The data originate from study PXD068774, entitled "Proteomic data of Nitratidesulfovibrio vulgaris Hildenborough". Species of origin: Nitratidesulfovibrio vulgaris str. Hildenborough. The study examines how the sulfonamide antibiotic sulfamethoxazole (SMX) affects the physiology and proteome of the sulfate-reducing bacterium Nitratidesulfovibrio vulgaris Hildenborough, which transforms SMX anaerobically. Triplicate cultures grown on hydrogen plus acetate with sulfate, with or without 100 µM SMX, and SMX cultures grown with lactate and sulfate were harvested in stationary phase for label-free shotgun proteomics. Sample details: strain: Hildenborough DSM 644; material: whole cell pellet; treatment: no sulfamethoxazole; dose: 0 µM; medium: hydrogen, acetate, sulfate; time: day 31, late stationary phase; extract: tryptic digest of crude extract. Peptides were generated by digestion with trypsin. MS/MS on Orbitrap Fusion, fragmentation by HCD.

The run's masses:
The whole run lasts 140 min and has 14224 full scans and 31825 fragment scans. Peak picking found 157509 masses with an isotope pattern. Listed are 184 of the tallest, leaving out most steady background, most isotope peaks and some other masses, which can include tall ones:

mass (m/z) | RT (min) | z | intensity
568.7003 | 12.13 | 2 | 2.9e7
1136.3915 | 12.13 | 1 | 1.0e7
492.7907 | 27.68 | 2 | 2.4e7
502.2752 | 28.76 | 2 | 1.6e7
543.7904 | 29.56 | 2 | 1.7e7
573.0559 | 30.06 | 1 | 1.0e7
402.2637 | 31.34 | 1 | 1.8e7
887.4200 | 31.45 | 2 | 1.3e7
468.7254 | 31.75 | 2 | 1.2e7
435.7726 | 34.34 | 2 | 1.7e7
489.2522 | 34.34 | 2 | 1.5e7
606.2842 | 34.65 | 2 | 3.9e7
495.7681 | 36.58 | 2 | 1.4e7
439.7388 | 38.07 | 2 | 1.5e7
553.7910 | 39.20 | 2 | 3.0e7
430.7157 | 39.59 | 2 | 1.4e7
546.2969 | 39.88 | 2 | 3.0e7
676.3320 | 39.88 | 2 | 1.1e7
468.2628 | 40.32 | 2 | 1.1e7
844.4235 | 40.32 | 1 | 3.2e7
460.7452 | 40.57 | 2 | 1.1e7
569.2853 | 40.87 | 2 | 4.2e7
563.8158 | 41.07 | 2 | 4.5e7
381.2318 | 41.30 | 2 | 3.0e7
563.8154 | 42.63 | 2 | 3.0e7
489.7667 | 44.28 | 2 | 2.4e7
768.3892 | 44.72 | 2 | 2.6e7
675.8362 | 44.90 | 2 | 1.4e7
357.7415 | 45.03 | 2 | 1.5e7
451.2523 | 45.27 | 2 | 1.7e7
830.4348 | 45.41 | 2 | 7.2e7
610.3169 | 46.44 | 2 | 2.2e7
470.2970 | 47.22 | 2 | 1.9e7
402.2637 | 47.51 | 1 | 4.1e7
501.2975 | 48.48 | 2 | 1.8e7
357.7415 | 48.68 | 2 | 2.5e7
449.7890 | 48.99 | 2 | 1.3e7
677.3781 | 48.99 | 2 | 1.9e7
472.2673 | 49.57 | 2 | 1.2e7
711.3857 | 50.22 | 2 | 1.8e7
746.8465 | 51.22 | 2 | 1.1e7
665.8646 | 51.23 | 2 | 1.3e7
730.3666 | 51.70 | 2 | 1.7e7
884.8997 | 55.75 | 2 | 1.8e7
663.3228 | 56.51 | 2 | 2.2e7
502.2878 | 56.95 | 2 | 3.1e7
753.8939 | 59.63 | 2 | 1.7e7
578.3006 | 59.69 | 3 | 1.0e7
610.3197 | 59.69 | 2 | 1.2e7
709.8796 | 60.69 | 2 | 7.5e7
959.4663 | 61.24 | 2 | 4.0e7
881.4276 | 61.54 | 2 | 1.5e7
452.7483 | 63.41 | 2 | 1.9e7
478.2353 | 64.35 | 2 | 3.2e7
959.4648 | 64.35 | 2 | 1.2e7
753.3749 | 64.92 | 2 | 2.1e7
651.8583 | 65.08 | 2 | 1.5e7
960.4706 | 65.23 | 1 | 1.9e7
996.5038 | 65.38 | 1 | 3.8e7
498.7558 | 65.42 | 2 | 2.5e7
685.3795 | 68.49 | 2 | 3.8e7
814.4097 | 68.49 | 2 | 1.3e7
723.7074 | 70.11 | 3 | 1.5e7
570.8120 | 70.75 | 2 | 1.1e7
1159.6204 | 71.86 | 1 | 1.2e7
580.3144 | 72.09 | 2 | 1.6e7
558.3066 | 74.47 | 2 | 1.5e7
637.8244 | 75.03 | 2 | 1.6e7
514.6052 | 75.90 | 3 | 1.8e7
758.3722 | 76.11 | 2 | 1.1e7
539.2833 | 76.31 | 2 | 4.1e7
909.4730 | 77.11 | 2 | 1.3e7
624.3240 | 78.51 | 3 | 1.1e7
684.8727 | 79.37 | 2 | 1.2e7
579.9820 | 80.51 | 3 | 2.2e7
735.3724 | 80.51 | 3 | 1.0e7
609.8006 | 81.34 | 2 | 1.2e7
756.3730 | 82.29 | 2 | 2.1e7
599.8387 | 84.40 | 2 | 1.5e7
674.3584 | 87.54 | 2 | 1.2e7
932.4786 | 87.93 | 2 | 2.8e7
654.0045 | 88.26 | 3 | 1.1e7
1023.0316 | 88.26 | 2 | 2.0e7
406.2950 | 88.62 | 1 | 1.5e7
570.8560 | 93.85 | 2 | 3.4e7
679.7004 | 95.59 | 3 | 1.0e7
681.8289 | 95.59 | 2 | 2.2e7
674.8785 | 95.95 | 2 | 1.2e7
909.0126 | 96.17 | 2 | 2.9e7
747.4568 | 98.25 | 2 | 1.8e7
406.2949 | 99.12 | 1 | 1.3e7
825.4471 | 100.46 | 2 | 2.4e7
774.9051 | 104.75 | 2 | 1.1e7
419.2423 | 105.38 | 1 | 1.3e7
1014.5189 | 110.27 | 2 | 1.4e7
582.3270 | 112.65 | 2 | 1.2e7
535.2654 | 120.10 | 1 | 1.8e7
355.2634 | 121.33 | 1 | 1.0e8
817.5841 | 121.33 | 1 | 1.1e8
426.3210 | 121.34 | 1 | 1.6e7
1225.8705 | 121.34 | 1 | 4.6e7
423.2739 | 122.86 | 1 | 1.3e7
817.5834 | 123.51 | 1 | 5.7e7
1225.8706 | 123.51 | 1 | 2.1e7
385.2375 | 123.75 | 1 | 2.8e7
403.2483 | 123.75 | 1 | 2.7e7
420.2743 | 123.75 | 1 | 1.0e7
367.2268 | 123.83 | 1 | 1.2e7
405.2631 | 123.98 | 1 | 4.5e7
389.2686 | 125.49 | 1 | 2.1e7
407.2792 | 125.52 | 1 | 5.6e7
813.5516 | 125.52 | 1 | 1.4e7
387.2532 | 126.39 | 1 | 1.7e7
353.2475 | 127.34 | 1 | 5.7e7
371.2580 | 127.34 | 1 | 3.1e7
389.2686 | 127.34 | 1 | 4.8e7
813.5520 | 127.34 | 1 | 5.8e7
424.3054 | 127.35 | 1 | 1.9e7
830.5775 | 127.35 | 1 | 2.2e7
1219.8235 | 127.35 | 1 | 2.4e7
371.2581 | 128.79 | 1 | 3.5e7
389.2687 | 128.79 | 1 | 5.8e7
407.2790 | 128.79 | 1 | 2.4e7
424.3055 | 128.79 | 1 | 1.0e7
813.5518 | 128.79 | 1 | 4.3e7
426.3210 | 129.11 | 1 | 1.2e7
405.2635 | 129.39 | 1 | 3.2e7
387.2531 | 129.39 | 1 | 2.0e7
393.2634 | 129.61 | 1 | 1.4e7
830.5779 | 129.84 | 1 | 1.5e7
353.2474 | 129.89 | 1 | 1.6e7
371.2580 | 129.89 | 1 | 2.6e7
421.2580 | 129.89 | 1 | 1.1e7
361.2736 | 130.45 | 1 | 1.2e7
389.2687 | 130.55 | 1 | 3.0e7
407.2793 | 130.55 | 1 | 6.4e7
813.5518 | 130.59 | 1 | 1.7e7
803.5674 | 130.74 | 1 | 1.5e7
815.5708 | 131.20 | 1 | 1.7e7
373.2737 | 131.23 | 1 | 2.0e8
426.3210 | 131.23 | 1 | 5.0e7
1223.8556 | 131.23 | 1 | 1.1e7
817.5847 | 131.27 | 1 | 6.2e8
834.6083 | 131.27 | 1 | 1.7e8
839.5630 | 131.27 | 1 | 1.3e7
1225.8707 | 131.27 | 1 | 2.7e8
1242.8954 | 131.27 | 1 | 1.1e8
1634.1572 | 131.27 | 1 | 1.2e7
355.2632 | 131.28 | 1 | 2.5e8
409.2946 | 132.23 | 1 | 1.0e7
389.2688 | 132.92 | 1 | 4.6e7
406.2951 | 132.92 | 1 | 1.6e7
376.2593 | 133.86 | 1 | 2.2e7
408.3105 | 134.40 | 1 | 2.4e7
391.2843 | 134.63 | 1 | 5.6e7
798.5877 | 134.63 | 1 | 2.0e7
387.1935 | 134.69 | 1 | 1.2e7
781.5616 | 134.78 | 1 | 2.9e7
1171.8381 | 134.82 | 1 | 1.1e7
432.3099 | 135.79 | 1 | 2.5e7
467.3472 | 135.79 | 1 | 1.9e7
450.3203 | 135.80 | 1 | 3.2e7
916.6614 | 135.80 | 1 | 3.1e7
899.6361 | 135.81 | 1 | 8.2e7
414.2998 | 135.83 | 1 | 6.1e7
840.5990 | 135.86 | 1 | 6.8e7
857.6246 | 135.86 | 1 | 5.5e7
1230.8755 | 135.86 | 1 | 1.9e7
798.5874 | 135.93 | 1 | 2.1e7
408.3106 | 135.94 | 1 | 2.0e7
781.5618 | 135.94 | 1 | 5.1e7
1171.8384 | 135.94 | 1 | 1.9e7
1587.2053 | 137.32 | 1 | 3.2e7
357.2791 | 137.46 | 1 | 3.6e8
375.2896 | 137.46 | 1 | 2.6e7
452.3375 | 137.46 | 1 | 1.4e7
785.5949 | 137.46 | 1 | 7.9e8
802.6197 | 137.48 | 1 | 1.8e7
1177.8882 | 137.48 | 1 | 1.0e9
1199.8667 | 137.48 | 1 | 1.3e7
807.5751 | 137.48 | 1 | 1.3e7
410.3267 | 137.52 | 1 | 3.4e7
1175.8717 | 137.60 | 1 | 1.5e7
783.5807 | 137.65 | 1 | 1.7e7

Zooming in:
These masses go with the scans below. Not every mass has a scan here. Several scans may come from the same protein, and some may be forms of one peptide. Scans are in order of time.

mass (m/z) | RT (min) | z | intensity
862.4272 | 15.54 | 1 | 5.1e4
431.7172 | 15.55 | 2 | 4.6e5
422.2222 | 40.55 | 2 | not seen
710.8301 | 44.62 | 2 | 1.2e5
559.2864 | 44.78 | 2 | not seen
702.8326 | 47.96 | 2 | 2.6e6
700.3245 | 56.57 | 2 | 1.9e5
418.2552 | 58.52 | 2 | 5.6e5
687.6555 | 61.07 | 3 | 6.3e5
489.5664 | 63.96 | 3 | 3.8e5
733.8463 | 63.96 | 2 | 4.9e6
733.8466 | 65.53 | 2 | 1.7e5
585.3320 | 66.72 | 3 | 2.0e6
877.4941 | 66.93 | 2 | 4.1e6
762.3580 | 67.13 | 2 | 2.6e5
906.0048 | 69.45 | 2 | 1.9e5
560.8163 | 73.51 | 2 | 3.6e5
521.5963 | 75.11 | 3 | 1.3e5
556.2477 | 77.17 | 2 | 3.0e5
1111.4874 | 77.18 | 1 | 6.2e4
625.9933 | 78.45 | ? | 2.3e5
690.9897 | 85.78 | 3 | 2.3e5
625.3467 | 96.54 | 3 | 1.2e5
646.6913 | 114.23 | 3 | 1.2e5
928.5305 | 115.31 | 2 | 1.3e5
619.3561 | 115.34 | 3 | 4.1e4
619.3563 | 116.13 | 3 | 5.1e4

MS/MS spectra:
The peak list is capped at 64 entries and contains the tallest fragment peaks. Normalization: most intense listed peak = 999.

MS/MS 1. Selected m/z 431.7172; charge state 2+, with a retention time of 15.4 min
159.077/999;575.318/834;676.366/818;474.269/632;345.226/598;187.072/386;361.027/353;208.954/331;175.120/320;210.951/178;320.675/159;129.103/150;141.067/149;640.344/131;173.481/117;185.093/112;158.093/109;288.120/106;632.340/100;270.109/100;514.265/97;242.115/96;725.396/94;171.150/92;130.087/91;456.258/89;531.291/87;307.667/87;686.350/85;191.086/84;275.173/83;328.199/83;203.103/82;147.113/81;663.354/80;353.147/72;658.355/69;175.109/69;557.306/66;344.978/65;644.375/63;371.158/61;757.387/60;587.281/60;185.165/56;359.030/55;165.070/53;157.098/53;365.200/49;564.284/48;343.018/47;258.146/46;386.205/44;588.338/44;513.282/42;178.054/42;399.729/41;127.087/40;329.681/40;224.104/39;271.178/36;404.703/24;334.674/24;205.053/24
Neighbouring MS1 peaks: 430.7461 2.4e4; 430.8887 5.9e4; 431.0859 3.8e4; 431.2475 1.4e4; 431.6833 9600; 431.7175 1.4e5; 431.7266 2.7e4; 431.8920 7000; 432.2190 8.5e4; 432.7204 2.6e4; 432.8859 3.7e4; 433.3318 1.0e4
Assignment: DATTEGLR
Reliability: 0.99
Source protein: Glyceraldehyde-3-phosphate dehydrogenase (gap-1, Q72EL3)
Matched peaks:
175.120  y1
345.226  y3
474.269  y4
575.318  y5
676.366  y6
187.072  b2
288.120  b3
158.093  y1-NH3
271.178  y2-NH3
328.199  y3-NH3
456.258  y4-H2O
557.306  y5-H2O
658.355  y6-H2O
329.681  y6-H2O 2+
365.200  y7-H2O 2+
270.109  b3-H2O
371.158  b4-H2O
159.077  a2
175.109  internal TT-CO
185.093  internal TT-H2O
203.103  internal TT

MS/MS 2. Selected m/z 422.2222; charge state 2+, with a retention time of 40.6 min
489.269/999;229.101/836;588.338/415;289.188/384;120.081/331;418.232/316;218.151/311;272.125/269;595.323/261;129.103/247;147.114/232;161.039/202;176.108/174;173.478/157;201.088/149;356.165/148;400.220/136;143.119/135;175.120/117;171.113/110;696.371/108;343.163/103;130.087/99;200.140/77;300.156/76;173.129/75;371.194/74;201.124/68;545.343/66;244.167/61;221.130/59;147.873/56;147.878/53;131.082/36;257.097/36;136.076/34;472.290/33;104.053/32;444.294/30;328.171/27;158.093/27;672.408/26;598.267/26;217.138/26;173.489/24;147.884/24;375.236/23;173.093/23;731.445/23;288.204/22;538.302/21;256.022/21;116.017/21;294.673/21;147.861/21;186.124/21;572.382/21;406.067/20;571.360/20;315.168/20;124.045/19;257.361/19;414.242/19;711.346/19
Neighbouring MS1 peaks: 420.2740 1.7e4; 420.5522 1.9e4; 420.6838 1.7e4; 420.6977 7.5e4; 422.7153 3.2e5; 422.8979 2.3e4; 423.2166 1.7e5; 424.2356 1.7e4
Assignment: FTGYSLR
Reliability: 0.90
Source protein: Glyceraldehyde-3-phosphate dehydrogenase (gap-1, Q72EL3)
Matched peaks:
175.120  y1
288.204  y2
375.236  y3
538.302  y4
595.323  y5
696.371  y6
158.093  y1-NH3
221.130  a2
120.081  F immonium
136.076  Y immonium

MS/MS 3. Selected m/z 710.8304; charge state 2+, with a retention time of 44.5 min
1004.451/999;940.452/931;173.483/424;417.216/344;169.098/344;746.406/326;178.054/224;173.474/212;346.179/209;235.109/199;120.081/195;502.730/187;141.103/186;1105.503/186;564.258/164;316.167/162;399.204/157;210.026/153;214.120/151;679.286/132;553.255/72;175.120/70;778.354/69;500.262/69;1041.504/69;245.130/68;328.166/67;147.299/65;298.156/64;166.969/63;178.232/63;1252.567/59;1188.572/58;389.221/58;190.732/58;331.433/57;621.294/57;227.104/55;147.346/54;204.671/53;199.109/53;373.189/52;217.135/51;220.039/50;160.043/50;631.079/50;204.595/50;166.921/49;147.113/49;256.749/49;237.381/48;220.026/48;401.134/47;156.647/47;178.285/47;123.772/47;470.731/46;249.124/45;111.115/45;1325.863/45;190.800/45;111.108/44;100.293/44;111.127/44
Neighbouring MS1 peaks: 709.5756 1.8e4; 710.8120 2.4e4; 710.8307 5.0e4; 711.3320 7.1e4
Assignment: APFTPEVDGNM[+15.9949]AR
Reliability: 0.99
Source protein: Glyceraldehyde-3-phosphate dehydrogenase (gap-1, Q72EL3)
Matched peaks:
175.120  y1
564.258  y5
679.286  y6
778.354  y7
1004.451  y9
502.730  y9 2+
1105.503  y10
553.255  y10 2+
1252.567  y11
169.098  b2
316.167  b3
417.216  b4
500.262  y5-CH4SO
940.452  y9-CH4SO
470.731  y9-CH4SO 2+
1041.504  y10-CH4SO
1188.572  y11-CH4SO
298.156  b3-H2O
399.204  b4-H2O
141.103  a2
389.221  a4
199.109  internal TP
217.135  internal PF-CO
227.104  internal PE
245.130  internal PF
249.124  internal FT
328.166  internal PFT-H2O
346.179  internal PFT
120.081  F immonium

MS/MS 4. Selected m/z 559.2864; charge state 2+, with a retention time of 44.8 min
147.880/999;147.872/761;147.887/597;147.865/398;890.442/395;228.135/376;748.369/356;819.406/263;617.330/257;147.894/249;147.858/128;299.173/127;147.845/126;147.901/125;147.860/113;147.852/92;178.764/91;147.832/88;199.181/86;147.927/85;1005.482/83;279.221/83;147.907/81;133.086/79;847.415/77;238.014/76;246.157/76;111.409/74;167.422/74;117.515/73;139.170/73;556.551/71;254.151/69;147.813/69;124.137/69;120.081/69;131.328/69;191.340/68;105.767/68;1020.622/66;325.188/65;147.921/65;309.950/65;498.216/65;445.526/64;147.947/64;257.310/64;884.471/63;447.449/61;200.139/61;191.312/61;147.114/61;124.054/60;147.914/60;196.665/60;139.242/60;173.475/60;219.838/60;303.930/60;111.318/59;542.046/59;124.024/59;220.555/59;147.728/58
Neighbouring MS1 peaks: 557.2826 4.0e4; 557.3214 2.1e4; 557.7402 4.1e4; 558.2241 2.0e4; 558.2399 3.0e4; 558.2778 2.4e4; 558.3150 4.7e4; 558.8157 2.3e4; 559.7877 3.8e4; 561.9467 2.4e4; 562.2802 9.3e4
Assignment: LNAAMLEEAR
Reliability: 0.99
Source protein: von Willebrand factor type A domain protein (DVU_2127, Q72A70)
Matched peaks:
246.157  y2
617.330  y5
748.369  y6
819.406  y7
890.442  y8
228.135  b2
299.173  b3
200.139  a2

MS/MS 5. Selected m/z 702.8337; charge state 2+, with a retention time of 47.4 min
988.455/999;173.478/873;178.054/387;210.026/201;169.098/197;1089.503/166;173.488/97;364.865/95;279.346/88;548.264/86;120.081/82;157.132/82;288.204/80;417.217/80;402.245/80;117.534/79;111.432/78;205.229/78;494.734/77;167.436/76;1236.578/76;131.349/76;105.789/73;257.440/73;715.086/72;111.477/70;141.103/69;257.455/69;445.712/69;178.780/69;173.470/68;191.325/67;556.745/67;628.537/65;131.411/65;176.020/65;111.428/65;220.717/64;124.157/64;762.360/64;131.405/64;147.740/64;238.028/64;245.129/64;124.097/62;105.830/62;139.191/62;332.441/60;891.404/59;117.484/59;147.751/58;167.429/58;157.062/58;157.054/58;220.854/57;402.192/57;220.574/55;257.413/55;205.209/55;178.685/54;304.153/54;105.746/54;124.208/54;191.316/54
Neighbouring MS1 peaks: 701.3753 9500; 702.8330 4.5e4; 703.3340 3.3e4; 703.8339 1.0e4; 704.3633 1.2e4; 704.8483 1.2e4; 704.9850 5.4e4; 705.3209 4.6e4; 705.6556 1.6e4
Relative to scan 3, the neutral mass is about 15.99 Da lighter. The peaks in common include that scan's b2 and b4. Moved by the same mass, divided by the ion's charge: that scan's y5 to 548.264, y7 to 762.360, y9 to 988.455, y9 2+ to 494.734, y10 to 1089.503.
Assignment: APFTPEVDGNMAR
Reliability: 0.99
Source protein: Glyceraldehyde-3-phosphate dehydrogenase (gap-1, Q72EL3)
Matched peaks:
548.264  y5
762.360  y7
891.404  y8
988.455  y9
494.734  y9 2+
1089.503  y10
1236.578  y11
169.098  b2
417.217  b4
141.103  a2
120.081  F immonium

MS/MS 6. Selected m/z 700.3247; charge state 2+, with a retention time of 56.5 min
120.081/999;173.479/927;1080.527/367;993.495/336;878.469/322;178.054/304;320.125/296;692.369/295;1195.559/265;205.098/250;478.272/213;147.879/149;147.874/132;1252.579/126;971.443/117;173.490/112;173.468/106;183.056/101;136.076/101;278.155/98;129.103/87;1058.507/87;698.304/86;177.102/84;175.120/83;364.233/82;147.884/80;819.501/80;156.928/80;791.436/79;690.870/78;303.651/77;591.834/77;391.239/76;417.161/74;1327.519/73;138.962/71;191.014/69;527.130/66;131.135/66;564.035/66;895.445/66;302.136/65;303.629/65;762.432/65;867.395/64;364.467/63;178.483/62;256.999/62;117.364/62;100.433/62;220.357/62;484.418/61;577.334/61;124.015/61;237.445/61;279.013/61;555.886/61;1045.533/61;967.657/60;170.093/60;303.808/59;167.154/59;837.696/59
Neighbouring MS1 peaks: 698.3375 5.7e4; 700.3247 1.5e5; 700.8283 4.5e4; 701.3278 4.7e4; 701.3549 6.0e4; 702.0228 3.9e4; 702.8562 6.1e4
Assignment: FGDSDSVDVSLMK
Reliability: 0.99
Source protein: von Willebrand factor type A domain protein (DVU_2127, Q72A70)
Matched peaks:
278.155  y2
391.239  y3
478.272  y4
692.369  y6
791.436  y7
878.469  y8
993.495  y9
1080.527  y10
1195.559  y11
1252.579  y12
205.098  b2
320.125  b3
129.103  y1-H2O
177.102  a2
302.136  internal DSV
417.161  internal DSVD
120.081  F immonium

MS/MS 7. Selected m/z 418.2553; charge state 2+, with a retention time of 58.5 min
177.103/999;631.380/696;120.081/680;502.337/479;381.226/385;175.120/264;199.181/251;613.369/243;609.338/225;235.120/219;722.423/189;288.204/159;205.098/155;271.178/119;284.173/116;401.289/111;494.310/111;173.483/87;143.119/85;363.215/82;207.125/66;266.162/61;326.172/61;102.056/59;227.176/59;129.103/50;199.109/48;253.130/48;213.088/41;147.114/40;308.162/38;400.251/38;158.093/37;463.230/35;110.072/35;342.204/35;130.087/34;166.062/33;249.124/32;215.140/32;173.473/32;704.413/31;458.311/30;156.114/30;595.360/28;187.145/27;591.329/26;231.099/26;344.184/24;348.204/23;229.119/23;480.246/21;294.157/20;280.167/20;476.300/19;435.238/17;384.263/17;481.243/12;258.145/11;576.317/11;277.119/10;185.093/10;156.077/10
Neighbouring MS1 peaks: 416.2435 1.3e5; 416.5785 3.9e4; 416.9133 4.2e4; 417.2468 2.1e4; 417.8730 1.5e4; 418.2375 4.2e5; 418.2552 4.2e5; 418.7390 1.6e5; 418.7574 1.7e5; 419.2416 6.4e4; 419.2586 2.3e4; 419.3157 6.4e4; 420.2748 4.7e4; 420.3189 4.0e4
Assignment: ILDLPHK
Reliability: 0.99
Source protein: Glyceraldehyde-3-phosphate dehydrogenase (gap-1, Q72EL3)
Matched peaks:
147.114  y1
284.173  y2
381.226  y3
494.310  y4
609.338  y5
722.423  y6
227.176  b2
342.204  b3
129.103  y1-H2O
130.087  y1-NH3
266.162  y2-H2O
363.215  y3-H2O
476.300  y4-H2O
591.329  y5-H2O
704.413  y6-H2O
199.181  a2
326.172  internal DLP
348.204  internal LPH
463.230  internal DLPH
110.072  H immonium

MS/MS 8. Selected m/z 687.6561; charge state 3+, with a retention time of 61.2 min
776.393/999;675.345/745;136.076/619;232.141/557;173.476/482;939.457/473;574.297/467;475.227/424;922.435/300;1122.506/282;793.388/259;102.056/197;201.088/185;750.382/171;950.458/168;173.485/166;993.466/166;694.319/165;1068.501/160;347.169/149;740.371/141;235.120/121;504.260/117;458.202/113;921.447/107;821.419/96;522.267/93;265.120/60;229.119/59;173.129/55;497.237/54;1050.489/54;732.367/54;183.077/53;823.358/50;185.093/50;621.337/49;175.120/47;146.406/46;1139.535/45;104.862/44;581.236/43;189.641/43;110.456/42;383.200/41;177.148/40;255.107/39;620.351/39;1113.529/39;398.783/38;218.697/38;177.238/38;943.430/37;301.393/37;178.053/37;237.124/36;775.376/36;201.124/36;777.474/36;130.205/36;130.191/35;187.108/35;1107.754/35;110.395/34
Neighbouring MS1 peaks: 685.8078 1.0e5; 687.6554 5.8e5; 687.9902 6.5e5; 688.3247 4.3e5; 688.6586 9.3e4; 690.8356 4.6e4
Assignment: GDPHSSIVEAEYTTVQDGR
Reliability: 0.99
Source protein: Glyceraldehyde-3-phosphate dehydrogenase (gap-1, Q72EL3)
Matched peaks:
175.120  y1
232.141  y2
347.169  y3
475.227  y4
574.297  y5
675.345  y6
776.393  y7
939.457  y8
1068.501  y9
1139.535  y10
581.236  b6
694.319  b7
793.388  b8
922.435  b9
993.466  b10
497.237  b10 2+
1122.506  b11
458.202  y4-NH3
921.447  y8-H2O
1050.489  y9-H2O
775.376  b8-H2O
173.129  internal SI-CO
183.077  internal EA-H2O
201.088  internal EA
201.124  internal SI
229.119  internal VE
235.120  internal PH
237.124  internal YT-CO
265.120  internal YT
522.267  internal PHSSI
621.337  internal PHSSIV
102.056  E immonium
136.076  Y immonium

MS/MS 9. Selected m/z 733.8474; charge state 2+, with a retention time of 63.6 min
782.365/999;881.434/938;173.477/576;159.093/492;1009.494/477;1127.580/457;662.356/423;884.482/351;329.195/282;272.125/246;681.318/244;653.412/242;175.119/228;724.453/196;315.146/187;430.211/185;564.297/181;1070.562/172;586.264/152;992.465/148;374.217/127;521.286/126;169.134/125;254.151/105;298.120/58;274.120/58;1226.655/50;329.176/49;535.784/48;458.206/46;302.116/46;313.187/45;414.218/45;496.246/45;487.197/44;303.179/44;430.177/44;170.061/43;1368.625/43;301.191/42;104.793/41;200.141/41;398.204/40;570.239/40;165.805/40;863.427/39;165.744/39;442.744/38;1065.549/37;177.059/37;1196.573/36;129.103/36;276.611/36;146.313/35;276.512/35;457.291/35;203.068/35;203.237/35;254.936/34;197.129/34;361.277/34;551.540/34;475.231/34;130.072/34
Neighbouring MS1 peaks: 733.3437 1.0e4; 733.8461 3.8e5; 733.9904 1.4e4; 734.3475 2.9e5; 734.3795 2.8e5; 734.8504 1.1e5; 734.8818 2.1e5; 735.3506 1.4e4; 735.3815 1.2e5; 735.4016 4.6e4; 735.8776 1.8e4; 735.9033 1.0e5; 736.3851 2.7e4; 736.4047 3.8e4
Assignment: VGDWQVTC[+57.0215]FAQR
Reliability: 0.99
Source protein: Glyceraldehyde-3-phosphate dehydrogenase (gap-1, Q72EL3)
Matched peaks:
175.119  y1
303.179  y2
374.217  y3
521.286  y4
681.318  y5
782.365  y6
881.434  y7
1009.494  y8
272.125  b3
458.206  b4
586.264  b5
863.427  y7-H2O
992.465  y8-NH3
496.246  y8-H2O 2+
129.103  a2
430.211  a4
274.120  internal DW-CO
302.116  internal DW
315.146  internal WQ
414.218  internal WQV
430.177  internal DWQ
487.197  internal GDWQ
159.093  W immonium
Probable second peptide in the scan: GSPVGWC[+57.0215]APVKPGR, charge 2, m/z 734.38; its peaks: y3 329.195, b5 398.204, y4 457.291, y6 653.412, y7 724.453, y8 884.482, y9 1070.562, y10 1127.580, y11 1226.655

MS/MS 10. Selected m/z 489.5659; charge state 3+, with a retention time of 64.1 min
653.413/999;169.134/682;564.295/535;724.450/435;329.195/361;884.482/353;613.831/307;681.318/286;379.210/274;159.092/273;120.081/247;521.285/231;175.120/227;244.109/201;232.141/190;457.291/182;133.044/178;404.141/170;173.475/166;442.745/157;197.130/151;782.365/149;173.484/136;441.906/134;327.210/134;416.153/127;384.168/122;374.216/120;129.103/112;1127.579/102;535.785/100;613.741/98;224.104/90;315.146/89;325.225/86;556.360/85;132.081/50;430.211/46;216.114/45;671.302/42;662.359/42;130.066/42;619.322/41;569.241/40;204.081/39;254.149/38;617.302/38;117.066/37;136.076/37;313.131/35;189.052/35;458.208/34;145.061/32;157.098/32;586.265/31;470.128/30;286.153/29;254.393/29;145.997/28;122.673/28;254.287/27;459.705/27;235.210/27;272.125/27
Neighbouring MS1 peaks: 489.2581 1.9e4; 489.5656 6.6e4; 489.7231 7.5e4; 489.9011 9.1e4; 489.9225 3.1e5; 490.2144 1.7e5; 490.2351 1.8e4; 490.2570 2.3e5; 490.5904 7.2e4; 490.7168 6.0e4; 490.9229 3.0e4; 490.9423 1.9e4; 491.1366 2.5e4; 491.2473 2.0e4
Same neutral mass as scan 9, in a different charge state. Recurring here: scan 9's b3, b4, b5, y1, y3, y4, y5 and y6.
Assignment: VGDWQVTC[+57.0215]FAQR
Reliability: 0.99
Source protein: Glyceraldehyde-3-phosphate dehydrogenase (gap-1, Q72EL3)
Matched peaks:
175.120  y1
374.216  y3
521.285  y4
681.318  y5
782.365  y6
157.098  b2
272.125  b3
458.208  b4
586.265  b5
286.153  y2-NH3
569.241  b5-NH3
129.103  a2
430.211  a4
120.081  F immonium
133.044  C(cam) immonium
159.092  W immonium
Probable second peptide in the scan: GSPVGWC[+57.0215]APVKPGR, charge 3, m/z 489.92; its peaks: b2 145.061, y2 232.141, y3 329.195, y4 457.291, y5 556.360, y6 653.413, y7 724.450, y8 884.482, y10 1127.579

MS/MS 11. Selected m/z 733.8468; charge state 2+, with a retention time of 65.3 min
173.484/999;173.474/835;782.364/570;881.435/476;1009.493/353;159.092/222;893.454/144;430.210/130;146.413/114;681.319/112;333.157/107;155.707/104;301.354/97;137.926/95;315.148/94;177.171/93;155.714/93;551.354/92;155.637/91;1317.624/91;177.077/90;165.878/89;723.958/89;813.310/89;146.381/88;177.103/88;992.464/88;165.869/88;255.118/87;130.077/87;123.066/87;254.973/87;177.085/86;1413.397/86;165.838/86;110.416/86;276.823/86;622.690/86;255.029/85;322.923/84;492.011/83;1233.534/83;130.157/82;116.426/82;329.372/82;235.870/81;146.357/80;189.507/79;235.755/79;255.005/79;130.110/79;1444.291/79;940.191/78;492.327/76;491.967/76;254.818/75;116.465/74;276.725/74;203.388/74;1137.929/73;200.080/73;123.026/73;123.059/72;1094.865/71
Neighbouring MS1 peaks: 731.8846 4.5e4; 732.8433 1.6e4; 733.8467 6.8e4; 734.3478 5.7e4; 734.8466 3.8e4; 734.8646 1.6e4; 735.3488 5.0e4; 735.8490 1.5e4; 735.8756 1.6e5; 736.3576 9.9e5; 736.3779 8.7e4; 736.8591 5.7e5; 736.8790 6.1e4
The same precursor as scan 9, but 2 min later. Shared peaks include scan 9's y5, y6, y7 and y8.
Assignment: VGDWQVTC[+57.0215]FAQR
Reliability: 0.90
Source protein: Glyceraldehyde-3-phosphate dehydrogenase (gap-1, Q72EL3)
Matched peaks:
681.319  y5
782.364  y6
881.435  y7
1009.493  y8
992.464  y8-NH3
159.092  W immonium

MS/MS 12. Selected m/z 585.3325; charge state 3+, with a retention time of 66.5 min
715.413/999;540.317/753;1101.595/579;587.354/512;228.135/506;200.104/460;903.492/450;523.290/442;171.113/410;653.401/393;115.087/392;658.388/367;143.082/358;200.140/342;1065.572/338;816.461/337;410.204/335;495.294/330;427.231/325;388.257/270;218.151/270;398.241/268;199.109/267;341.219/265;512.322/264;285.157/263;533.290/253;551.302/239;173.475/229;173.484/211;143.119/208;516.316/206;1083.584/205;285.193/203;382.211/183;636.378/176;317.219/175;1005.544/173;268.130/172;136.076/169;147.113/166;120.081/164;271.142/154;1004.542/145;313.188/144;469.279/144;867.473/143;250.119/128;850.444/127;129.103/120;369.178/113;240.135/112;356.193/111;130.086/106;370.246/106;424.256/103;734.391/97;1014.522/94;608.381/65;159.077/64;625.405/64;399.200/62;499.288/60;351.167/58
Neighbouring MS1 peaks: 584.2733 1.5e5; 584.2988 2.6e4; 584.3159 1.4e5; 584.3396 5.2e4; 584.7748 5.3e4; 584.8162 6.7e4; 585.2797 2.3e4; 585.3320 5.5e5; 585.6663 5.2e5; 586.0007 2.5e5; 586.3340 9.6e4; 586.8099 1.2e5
Assignment: AAGLNIIPTSTGAAQAVAK
Reliability: 0.99
Source protein: Glyceraldehyde-3-phosphate dehydrogenase (gap-1, Q72EL3)
Matched peaks:
147.113  y1
218.151  y2
317.219  y3
388.257  y4
516.316  y5
587.354  y6
658.388  y7
715.413  y8
816.461  y9
903.492  y10
1004.542  y11
1101.595  y12
551.302  y12 2+
143.082  b2
200.104  b3
313.188  b4
427.231  b5
540.317  b6
653.401  b7
129.103  y1-H2O
130.086  y1-NH3
200.140  y2-H2O
370.246  y4-H2O
499.288  y5-NH3
1083.584  y12-H2O
410.204  b5-NH3
523.290  b6-NH3
636.378  b7-NH3
115.087  a2
285.193  a4
512.322  a6
625.405  a7
143.119  internal GL-CO
159.077  internal TG
171.113  internal GL
199.109  internal PT
228.135  internal LN
271.142  internal AAQ
285.157  internal GLN
341.219  internal LNI
356.193  internal AGLN
398.241  internal GLNI
1005.544  y11 M+1

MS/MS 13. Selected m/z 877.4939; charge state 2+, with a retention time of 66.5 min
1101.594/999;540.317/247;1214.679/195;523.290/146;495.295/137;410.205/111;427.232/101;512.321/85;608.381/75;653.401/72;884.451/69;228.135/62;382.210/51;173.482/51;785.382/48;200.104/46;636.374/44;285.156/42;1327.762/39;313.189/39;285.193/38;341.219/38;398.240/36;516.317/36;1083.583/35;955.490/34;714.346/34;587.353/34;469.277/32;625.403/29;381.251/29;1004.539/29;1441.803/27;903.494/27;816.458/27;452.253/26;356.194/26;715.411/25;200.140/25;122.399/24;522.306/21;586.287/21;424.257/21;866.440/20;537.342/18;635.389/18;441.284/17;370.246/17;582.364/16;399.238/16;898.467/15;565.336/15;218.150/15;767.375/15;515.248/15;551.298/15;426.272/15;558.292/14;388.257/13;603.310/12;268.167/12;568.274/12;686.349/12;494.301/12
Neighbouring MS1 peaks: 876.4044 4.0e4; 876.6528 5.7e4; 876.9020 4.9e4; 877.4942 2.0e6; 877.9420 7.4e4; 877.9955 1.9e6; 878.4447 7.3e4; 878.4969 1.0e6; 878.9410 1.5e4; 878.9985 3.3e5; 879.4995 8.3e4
The same neutral mass as scan 12, at another charge and at about the same time. Recurring here: that scan's y5, y6, y8, y9, y10, y11, y12 and y12 2+.
Assignment: AAGLNIIPTSTGAAQAVAK
Reliability: 0.99
Source protein: Glyceraldehyde-3-phosphate dehydrogenase (gap-1, Q72EL3)
Matched peaks:
218.150  y2
388.257  y4
516.317  y5
587.353  y6
715.411  y8
816.458  y9
903.494  y10
452.253  y10 2+
1004.539  y11
1101.594  y12
551.298  y12 2+
1214.679  y13
1327.762  y14
1441.803  y15
200.104  b3
313.189  b4
427.232  b5
540.317  b6
653.401  b7
200.140  y2-H2O
370.246  y4-H2O
1083.583  y12-H2O
410.205  b5-NH3
522.306  b6-H2O
523.290  b6-NH3
635.389  b7-H2O
636.374  b7-NH3
285.193  a4
399.238  a5
512.321  a6
625.403  a7
228.135  internal LN
285.156  internal GLN
341.219  internal LNI
356.194  internal AGLN
398.240  internal GLNI
515.248  internal PTSTGA

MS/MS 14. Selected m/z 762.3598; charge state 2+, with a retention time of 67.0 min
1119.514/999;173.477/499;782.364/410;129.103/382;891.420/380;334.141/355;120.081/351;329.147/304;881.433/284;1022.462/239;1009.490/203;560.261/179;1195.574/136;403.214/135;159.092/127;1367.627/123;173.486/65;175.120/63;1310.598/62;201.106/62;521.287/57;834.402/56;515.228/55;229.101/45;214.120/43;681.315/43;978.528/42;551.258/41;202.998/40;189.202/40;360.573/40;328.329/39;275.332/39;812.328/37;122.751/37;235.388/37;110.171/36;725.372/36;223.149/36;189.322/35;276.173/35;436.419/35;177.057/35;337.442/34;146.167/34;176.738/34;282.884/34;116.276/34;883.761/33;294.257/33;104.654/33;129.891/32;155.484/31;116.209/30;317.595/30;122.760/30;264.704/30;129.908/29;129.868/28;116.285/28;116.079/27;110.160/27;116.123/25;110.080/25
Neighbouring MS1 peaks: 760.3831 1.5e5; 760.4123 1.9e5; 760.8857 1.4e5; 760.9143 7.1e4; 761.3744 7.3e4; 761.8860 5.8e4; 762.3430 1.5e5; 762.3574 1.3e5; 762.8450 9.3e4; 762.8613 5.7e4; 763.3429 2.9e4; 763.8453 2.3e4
Compared with scan 9, the neutral mass is about 57.02 Da heavier. Recurring here: that scan's y1, y4, y5, y6, y7 and y8. Shifted by that mass: scan 9's b3 to 329.147, b4 to 515.228.
Assignment: [+57.0215]-VGDWQVTC[+57.0215]FAQR
Reliability: 0.90
Source protein: Glyceraldehyde-3-phosphate dehydrogenase (gap-1, Q72EL3)
Matched peaks:
175.120  y1
521.287  y4
681.315  y5
782.364  y6
881.433  y7
1009.490  y8
1195.574  y9
1310.598  y10
1367.627  y11
214.120  b2
329.147  b3
515.228  b4
129.103  a1
120.081  F immonium
159.092  W immonium

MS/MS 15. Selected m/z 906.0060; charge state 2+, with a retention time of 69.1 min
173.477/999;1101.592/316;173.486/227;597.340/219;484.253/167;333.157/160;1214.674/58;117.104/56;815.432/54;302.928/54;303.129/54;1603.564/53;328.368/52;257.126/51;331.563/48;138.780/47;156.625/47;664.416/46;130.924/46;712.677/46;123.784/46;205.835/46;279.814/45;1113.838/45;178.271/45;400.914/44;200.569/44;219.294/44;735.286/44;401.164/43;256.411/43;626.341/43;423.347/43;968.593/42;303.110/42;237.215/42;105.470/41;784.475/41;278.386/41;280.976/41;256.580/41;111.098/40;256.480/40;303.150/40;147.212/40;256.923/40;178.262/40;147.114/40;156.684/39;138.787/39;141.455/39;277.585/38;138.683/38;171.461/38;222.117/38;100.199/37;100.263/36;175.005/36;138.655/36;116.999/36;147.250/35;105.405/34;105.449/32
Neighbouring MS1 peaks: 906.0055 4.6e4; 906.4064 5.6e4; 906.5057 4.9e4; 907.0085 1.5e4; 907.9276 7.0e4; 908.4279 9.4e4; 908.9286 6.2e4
Assignment: [+57.0215]-AAGLNIIPTSTGAAQAVAK
Reliability: 0.40
Close rivals: other - 0.60
Source protein: Glyceraldehyde-3-phosphate dehydrogenase (gap-1, Q72EL3), if the peptide is right
Matched peaks:
147.114  y1
1101.592  y12
1214.674  y13
257.126  b3
484.253  b5
597.340  b6

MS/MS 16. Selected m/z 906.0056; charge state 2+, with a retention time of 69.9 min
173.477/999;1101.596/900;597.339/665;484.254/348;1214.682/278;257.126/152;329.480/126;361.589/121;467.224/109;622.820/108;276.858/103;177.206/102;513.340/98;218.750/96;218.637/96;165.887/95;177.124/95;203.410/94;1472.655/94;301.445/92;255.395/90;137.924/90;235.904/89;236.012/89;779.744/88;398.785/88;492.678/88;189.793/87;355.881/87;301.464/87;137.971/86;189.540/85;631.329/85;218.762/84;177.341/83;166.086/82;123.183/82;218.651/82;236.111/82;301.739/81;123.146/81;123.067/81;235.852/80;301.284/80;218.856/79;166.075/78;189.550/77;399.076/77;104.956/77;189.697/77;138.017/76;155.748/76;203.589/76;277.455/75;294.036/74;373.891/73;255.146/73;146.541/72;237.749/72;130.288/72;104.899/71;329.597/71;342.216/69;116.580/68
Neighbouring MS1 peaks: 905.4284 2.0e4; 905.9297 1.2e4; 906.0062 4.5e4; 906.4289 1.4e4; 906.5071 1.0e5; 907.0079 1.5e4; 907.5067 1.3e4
Assignment: [+57.0215]-AAGLNIIPTSTGAAQAVAK
Reliability: 0.40
Close rivals: other - 0.60
Source protein: Glyceraldehyde-3-phosphate dehydrogenase (gap-1, Q72EL3), if the peptide is right
Matched peaks:
1101.596  y12
1214.682  y13
257.126  b3
484.254  b5
597.339  b6
467.224  b5-NH3

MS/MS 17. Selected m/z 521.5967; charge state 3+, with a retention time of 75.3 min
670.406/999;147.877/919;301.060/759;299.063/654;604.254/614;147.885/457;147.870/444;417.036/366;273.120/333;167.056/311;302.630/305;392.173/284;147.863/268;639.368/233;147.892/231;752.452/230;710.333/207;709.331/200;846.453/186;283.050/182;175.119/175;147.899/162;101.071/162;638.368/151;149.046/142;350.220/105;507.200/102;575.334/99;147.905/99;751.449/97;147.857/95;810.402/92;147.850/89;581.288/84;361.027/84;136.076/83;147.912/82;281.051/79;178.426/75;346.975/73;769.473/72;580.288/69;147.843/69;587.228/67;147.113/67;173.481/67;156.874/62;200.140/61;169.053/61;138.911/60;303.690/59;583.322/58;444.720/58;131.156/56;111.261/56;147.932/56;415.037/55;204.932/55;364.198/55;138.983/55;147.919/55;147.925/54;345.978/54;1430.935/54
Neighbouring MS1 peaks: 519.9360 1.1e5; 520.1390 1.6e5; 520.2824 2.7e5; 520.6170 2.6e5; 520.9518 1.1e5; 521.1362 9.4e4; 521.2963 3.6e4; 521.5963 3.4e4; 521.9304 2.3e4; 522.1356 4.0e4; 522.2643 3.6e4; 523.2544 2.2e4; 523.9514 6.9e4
Assignment: VHLPAGVDGLPDGC[+57.0215]R
Reliability: 0.99
Source protein: von Willebrand factor type A domain protein (DVU_2127, Q72A70)
Matched peaks:
175.119  y1
392.173  y3
507.200  y4
604.254  y5
302.630  y5 2+
350.220  b3
575.334  b6
846.453  b9
587.228  y5-NH3
Probable second peptide in the scan: VRPVGELVENQYR, charge 3, m/z 520.28; its peaks: y4 580.288, b6 638.368, y5 709.331, b7 751.449

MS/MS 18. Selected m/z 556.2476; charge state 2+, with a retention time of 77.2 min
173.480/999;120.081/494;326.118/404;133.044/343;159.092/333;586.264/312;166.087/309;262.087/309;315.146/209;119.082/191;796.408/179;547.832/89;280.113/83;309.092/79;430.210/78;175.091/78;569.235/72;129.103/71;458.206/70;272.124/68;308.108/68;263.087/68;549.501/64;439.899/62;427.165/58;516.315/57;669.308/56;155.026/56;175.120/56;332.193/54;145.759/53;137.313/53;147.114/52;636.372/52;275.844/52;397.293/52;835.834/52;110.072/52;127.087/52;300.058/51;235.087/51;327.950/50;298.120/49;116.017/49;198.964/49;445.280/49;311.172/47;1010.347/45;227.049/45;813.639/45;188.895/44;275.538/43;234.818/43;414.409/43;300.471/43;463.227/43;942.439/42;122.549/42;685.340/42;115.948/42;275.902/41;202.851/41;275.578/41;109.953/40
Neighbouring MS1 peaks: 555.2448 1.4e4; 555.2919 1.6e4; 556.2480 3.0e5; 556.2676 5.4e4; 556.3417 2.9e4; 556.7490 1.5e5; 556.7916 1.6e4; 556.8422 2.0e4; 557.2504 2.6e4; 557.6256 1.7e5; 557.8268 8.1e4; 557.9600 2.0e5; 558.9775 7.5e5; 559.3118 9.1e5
Compared with scan 10, this peptide measures about 355.20 Da lighter. Recurring here: that scan's b3, b4 and b5. Shifted by that mass: that scan's y4 to 166.087 (y1 here), y5 to 326.118 (y2 here), y6 to 427.165 (y3 here).
Assignment: VGDWQVTC[+57.0215]F
Reliability: 0.99
Source protein: Glyceraldehyde-3-phosphate dehydrogenase (gap-1, Q72EL3)
Matched peaks:
166.087  y1
326.118  y2
427.165  y3
272.124  b3
458.206  b4
586.264  b5
685.340  b6
308.108  y2-H2O
569.235  b5-NH3
129.103  a2
430.210  a4
120.081  F immonium
133.044  C(cam) immonium
159.092  W immonium

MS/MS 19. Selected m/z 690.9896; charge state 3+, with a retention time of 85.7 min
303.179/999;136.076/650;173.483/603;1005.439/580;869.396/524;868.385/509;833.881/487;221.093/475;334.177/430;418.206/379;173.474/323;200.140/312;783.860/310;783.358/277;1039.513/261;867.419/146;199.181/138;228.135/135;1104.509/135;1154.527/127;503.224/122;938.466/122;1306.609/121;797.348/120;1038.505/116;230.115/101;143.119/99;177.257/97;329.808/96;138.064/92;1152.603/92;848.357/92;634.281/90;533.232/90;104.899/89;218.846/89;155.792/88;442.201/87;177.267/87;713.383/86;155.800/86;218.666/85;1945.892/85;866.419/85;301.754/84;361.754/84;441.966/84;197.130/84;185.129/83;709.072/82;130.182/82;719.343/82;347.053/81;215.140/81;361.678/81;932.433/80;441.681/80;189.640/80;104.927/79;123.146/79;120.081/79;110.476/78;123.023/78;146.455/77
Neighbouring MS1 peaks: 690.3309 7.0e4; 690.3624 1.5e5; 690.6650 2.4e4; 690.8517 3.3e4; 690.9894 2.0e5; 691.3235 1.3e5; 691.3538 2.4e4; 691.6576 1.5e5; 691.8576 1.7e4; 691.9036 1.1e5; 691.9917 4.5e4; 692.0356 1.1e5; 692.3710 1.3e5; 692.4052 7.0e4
Assignment: YGIATGAMTTVHAYTN[+0.9840]DQR
Reliability: 0.99
Source protein: Glyceraldehyde-3-phosphate dehydrogenase (gap-1, Q72EL3)
Matched peaks:
303.179  y2
418.206  y3
533.232  y4
634.281  y5
797.348  y6
868.385  y7
1005.439  y8
503.224  y8 2+
1104.509  y9
1306.609  y11
783.358  y14 2+
833.881  y15 2+
869.396  y16 2+
221.093  b2
334.177  b3
866.419  b9
719.343  b14 2+
185.129  internal IA
230.115  internal ATG
136.076  Y immonium
783.860  y14 2+ M+1

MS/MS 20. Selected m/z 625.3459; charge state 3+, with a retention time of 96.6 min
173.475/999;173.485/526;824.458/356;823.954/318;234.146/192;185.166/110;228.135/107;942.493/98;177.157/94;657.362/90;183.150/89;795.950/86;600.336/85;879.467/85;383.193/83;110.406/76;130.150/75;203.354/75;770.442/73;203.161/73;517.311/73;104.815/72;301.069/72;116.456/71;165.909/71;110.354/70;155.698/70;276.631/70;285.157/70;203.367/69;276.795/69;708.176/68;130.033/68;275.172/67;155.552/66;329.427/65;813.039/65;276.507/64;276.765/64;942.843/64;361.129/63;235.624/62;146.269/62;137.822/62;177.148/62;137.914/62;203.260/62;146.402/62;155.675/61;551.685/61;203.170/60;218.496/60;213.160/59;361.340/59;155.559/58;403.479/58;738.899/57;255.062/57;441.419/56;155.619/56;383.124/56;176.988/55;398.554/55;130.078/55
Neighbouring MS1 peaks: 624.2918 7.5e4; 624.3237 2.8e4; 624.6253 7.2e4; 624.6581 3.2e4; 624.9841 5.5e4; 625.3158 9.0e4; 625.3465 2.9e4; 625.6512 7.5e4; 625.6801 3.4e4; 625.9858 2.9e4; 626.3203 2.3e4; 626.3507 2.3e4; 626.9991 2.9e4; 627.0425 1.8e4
Assignment: VQGLTEDRETILTAISK
Reliability: 0.55
Close rivals: other - 0.45
Source protein: von Willebrand factor type A domain protein (DVU_2127, Q72A70), if the peptide is right
Matched peaks:
234.146  y2
738.899  y13 2+
823.954  y15 2+
228.135  b2
285.157  b3
879.467  y16-NH3 2+
824.458  y15 2+ M+1

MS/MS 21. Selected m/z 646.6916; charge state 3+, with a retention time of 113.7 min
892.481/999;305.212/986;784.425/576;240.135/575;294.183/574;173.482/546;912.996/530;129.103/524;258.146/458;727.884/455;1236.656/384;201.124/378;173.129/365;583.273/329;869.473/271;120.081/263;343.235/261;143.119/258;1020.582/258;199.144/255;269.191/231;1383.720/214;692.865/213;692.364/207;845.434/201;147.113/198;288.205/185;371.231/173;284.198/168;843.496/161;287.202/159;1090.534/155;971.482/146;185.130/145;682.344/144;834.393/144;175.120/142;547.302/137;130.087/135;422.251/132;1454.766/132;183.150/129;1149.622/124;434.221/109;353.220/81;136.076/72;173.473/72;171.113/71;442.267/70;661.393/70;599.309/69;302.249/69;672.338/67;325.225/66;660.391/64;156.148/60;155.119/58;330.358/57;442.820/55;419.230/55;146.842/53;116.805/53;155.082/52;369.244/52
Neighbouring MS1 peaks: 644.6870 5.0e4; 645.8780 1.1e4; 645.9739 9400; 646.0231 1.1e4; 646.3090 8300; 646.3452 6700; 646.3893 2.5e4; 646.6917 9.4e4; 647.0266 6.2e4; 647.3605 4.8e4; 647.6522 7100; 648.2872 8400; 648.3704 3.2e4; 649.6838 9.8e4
Assignment: LSGILAFSEKPLVSSDFK
Reliability: 0.99
Source protein: Glyceraldehyde-3-phosphate dehydrogenase (gap-1, Q72EL3)
Matched peaks:
147.113  y1
294.183  y2
583.273  y5
682.344  y6
892.481  y8
1020.582  y9
1149.622  y10
1236.656  y11
1383.720  y12
692.364  y12 2+
1454.766  y13
727.884  y13 2+
784.425  y14 2+
869.473  y16 2+
912.996  y17 2+
201.124  b2
258.146  b3
371.231  b4
129.103  y1-H2O
130.087  y1-NH3
240.135  b3-H2O
353.220  b4-H2O
173.129  a2
343.235  a4
143.119  internal GI-CO
171.113  internal GI
185.130  internal LA
284.198  internal GIL
419.230  internal LAFS
599.309  internal PLVSSD
120.081  F immonium
692.865  y12 2+ M+1

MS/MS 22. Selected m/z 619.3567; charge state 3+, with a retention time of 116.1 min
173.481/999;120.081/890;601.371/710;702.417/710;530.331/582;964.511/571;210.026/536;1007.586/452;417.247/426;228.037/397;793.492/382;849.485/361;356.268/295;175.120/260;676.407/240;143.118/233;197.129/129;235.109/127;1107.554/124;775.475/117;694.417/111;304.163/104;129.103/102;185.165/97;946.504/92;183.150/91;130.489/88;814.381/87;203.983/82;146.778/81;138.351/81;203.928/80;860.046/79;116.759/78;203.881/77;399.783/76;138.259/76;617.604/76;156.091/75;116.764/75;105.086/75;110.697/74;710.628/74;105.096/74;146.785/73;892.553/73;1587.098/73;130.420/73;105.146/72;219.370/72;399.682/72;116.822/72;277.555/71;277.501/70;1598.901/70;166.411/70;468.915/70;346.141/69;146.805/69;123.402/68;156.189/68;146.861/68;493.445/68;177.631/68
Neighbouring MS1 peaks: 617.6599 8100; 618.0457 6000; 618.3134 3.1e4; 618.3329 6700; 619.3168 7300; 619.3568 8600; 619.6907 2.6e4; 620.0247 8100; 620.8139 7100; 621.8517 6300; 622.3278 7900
Assignment: VPIPTVSVVDFTAILER
Reliability: 0.99
Source protein: Glyceraldehyde-3-phosphate dehydrogenase (gap-1, Q72EL3)
Matched peaks:
175.120  y1
304.163  y2
417.247  y3
530.331  y4
601.371  y5
702.417  y6
849.485  y7
964.511  y8
197.129  b2
694.417  b7
793.492  b8
892.553  b9
1007.586  b10
946.504  y8-H2O
676.407  b7-H2O
775.475  b8-H2O
120.081  F immonium

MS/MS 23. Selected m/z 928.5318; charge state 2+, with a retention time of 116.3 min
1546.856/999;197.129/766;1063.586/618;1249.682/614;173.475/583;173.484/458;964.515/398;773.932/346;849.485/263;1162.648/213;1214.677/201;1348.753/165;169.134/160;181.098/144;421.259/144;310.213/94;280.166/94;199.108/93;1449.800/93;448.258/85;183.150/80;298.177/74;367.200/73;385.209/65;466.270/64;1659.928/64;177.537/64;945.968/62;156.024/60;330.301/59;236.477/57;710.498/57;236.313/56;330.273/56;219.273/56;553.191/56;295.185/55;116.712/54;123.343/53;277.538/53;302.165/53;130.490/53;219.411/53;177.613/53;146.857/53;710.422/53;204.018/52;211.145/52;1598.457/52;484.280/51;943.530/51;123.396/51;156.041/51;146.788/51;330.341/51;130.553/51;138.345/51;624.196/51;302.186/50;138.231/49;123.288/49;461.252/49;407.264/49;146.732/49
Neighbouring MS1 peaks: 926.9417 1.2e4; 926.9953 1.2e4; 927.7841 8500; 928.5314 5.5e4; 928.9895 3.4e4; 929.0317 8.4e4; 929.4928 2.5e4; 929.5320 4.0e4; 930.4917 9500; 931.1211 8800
Same neutral mass as scan 22, in a different charge state and at about the same time. Recurring here: that scan's b2, y7 and y8.
Assignment: VPIPTVSVVDFTAILER
Reliability: 0.99
Source protein: Glyceraldehyde-3-phosphate dehydrogenase (gap-1, Q72EL3)
Matched peaks:
849.485  y7
964.515  y8
1063.586  y9
1162.648  y10
1249.682  y11
1348.753  y12
1449.800  y13
1546.856  y14
773.932  y14 2+
1659.928  y15
197.129  b2
310.213  b3
407.264  b4
169.134  a2
181.098  internal PT-H2O
183.150  internal PI-CO
199.108  internal PT
211.145  internal PI
280.166  internal PTV-H2O
298.177  internal PTV
385.209  internal PTVS
484.280  internal PTVSV

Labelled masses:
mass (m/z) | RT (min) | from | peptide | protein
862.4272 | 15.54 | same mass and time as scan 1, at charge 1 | DATTEGLR | gap-1
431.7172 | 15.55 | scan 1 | DATTEGLR | gap-1
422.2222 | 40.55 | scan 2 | FTGYSLR | gap-1
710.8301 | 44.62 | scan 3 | APFTPEVDGNM[+15.9949]AR | gap-1
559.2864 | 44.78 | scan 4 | LNAAMLEEAR | von Willebrand factor type A domain protein (Q72A70)
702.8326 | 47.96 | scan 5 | APFTPEVDGNMAR | gap-1
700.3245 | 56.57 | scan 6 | FGDSDSVDVSLMK | von Willebrand factor type A domain protein (Q72A70)
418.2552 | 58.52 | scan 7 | ILDLPHK | gap-1
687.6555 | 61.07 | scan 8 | GDPHSSIVEAEYTTVQDGR | gap-1
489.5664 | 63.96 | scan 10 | VGDWQVTC[+57.0215]FAQR | gap-1
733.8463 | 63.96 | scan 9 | VGDWQVTC[+57.0215]FAQR | gap-1
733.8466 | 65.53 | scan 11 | VGDWQVTC[+57.0215]FAQR | gap-1
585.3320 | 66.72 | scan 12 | AAGLNIIPTSTGAAQAVAK | gap-1
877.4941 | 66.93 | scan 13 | AAGLNIIPTSTGAAQAVAK | gap-1
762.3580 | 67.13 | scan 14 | [+57.0215]-VGDWQVTC[+57.0215]FAQR | gap-1
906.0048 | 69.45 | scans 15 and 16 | [+57.0215]-AAGLNIIPTSTGAAQAVAK (only a guess) | gap-1, if the peptide is right
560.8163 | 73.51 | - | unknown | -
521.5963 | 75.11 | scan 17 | VHLPAGVDGLPDGC[+57.0215]R | von Willebrand factor type A domain protein (Q72A70)
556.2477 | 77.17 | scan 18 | VGDWQVTC[+57.0215]F | gap-1
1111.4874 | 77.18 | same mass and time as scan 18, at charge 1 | VGDWQVTC[+57.0215]F | gap-1
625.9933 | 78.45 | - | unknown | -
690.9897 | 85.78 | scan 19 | YGIATGAMTTVHAYTN[+0.9840]DQR | gap-1
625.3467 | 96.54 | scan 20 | VQGLTEDRETILTAISK (uncertain) | von Willebrand factor type A domain protein (Q72A70), if the peptide is right
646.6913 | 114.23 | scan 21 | LSGILAFSEKPLVSSDFK | gap-1
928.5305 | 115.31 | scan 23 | VPIPTVSVVDFTAILER | gap-1
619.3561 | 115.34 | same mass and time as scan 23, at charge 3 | VPIPTVSVVDFTAILER | gap-1
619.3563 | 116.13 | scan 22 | VPIPTVSVVDFTAILER | gap-1

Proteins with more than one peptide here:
- Scans 1, 2, 3, 5, 7, 8, 9, 10, 11, 12, 13, 14, 18, 19, 21, 22 and 23: 11 peptides of Glyceraldehyde-3-phosphate dehydrogenase (gap-1, Q72EL3). These scans cover residues 57-81, 171-196, 203-221, 230-261 and 272-308 of its 338 residues. Scans 15 and 16 may belong here too.
- Scans 4, 6 and 17: 3 peptides of von Willebrand factor type A domain protein (DVU_2127, Q72A70). These scans cover residues 186-200, 346-355 and 369-381 of its 420 residues. Scan 20 may belong here too.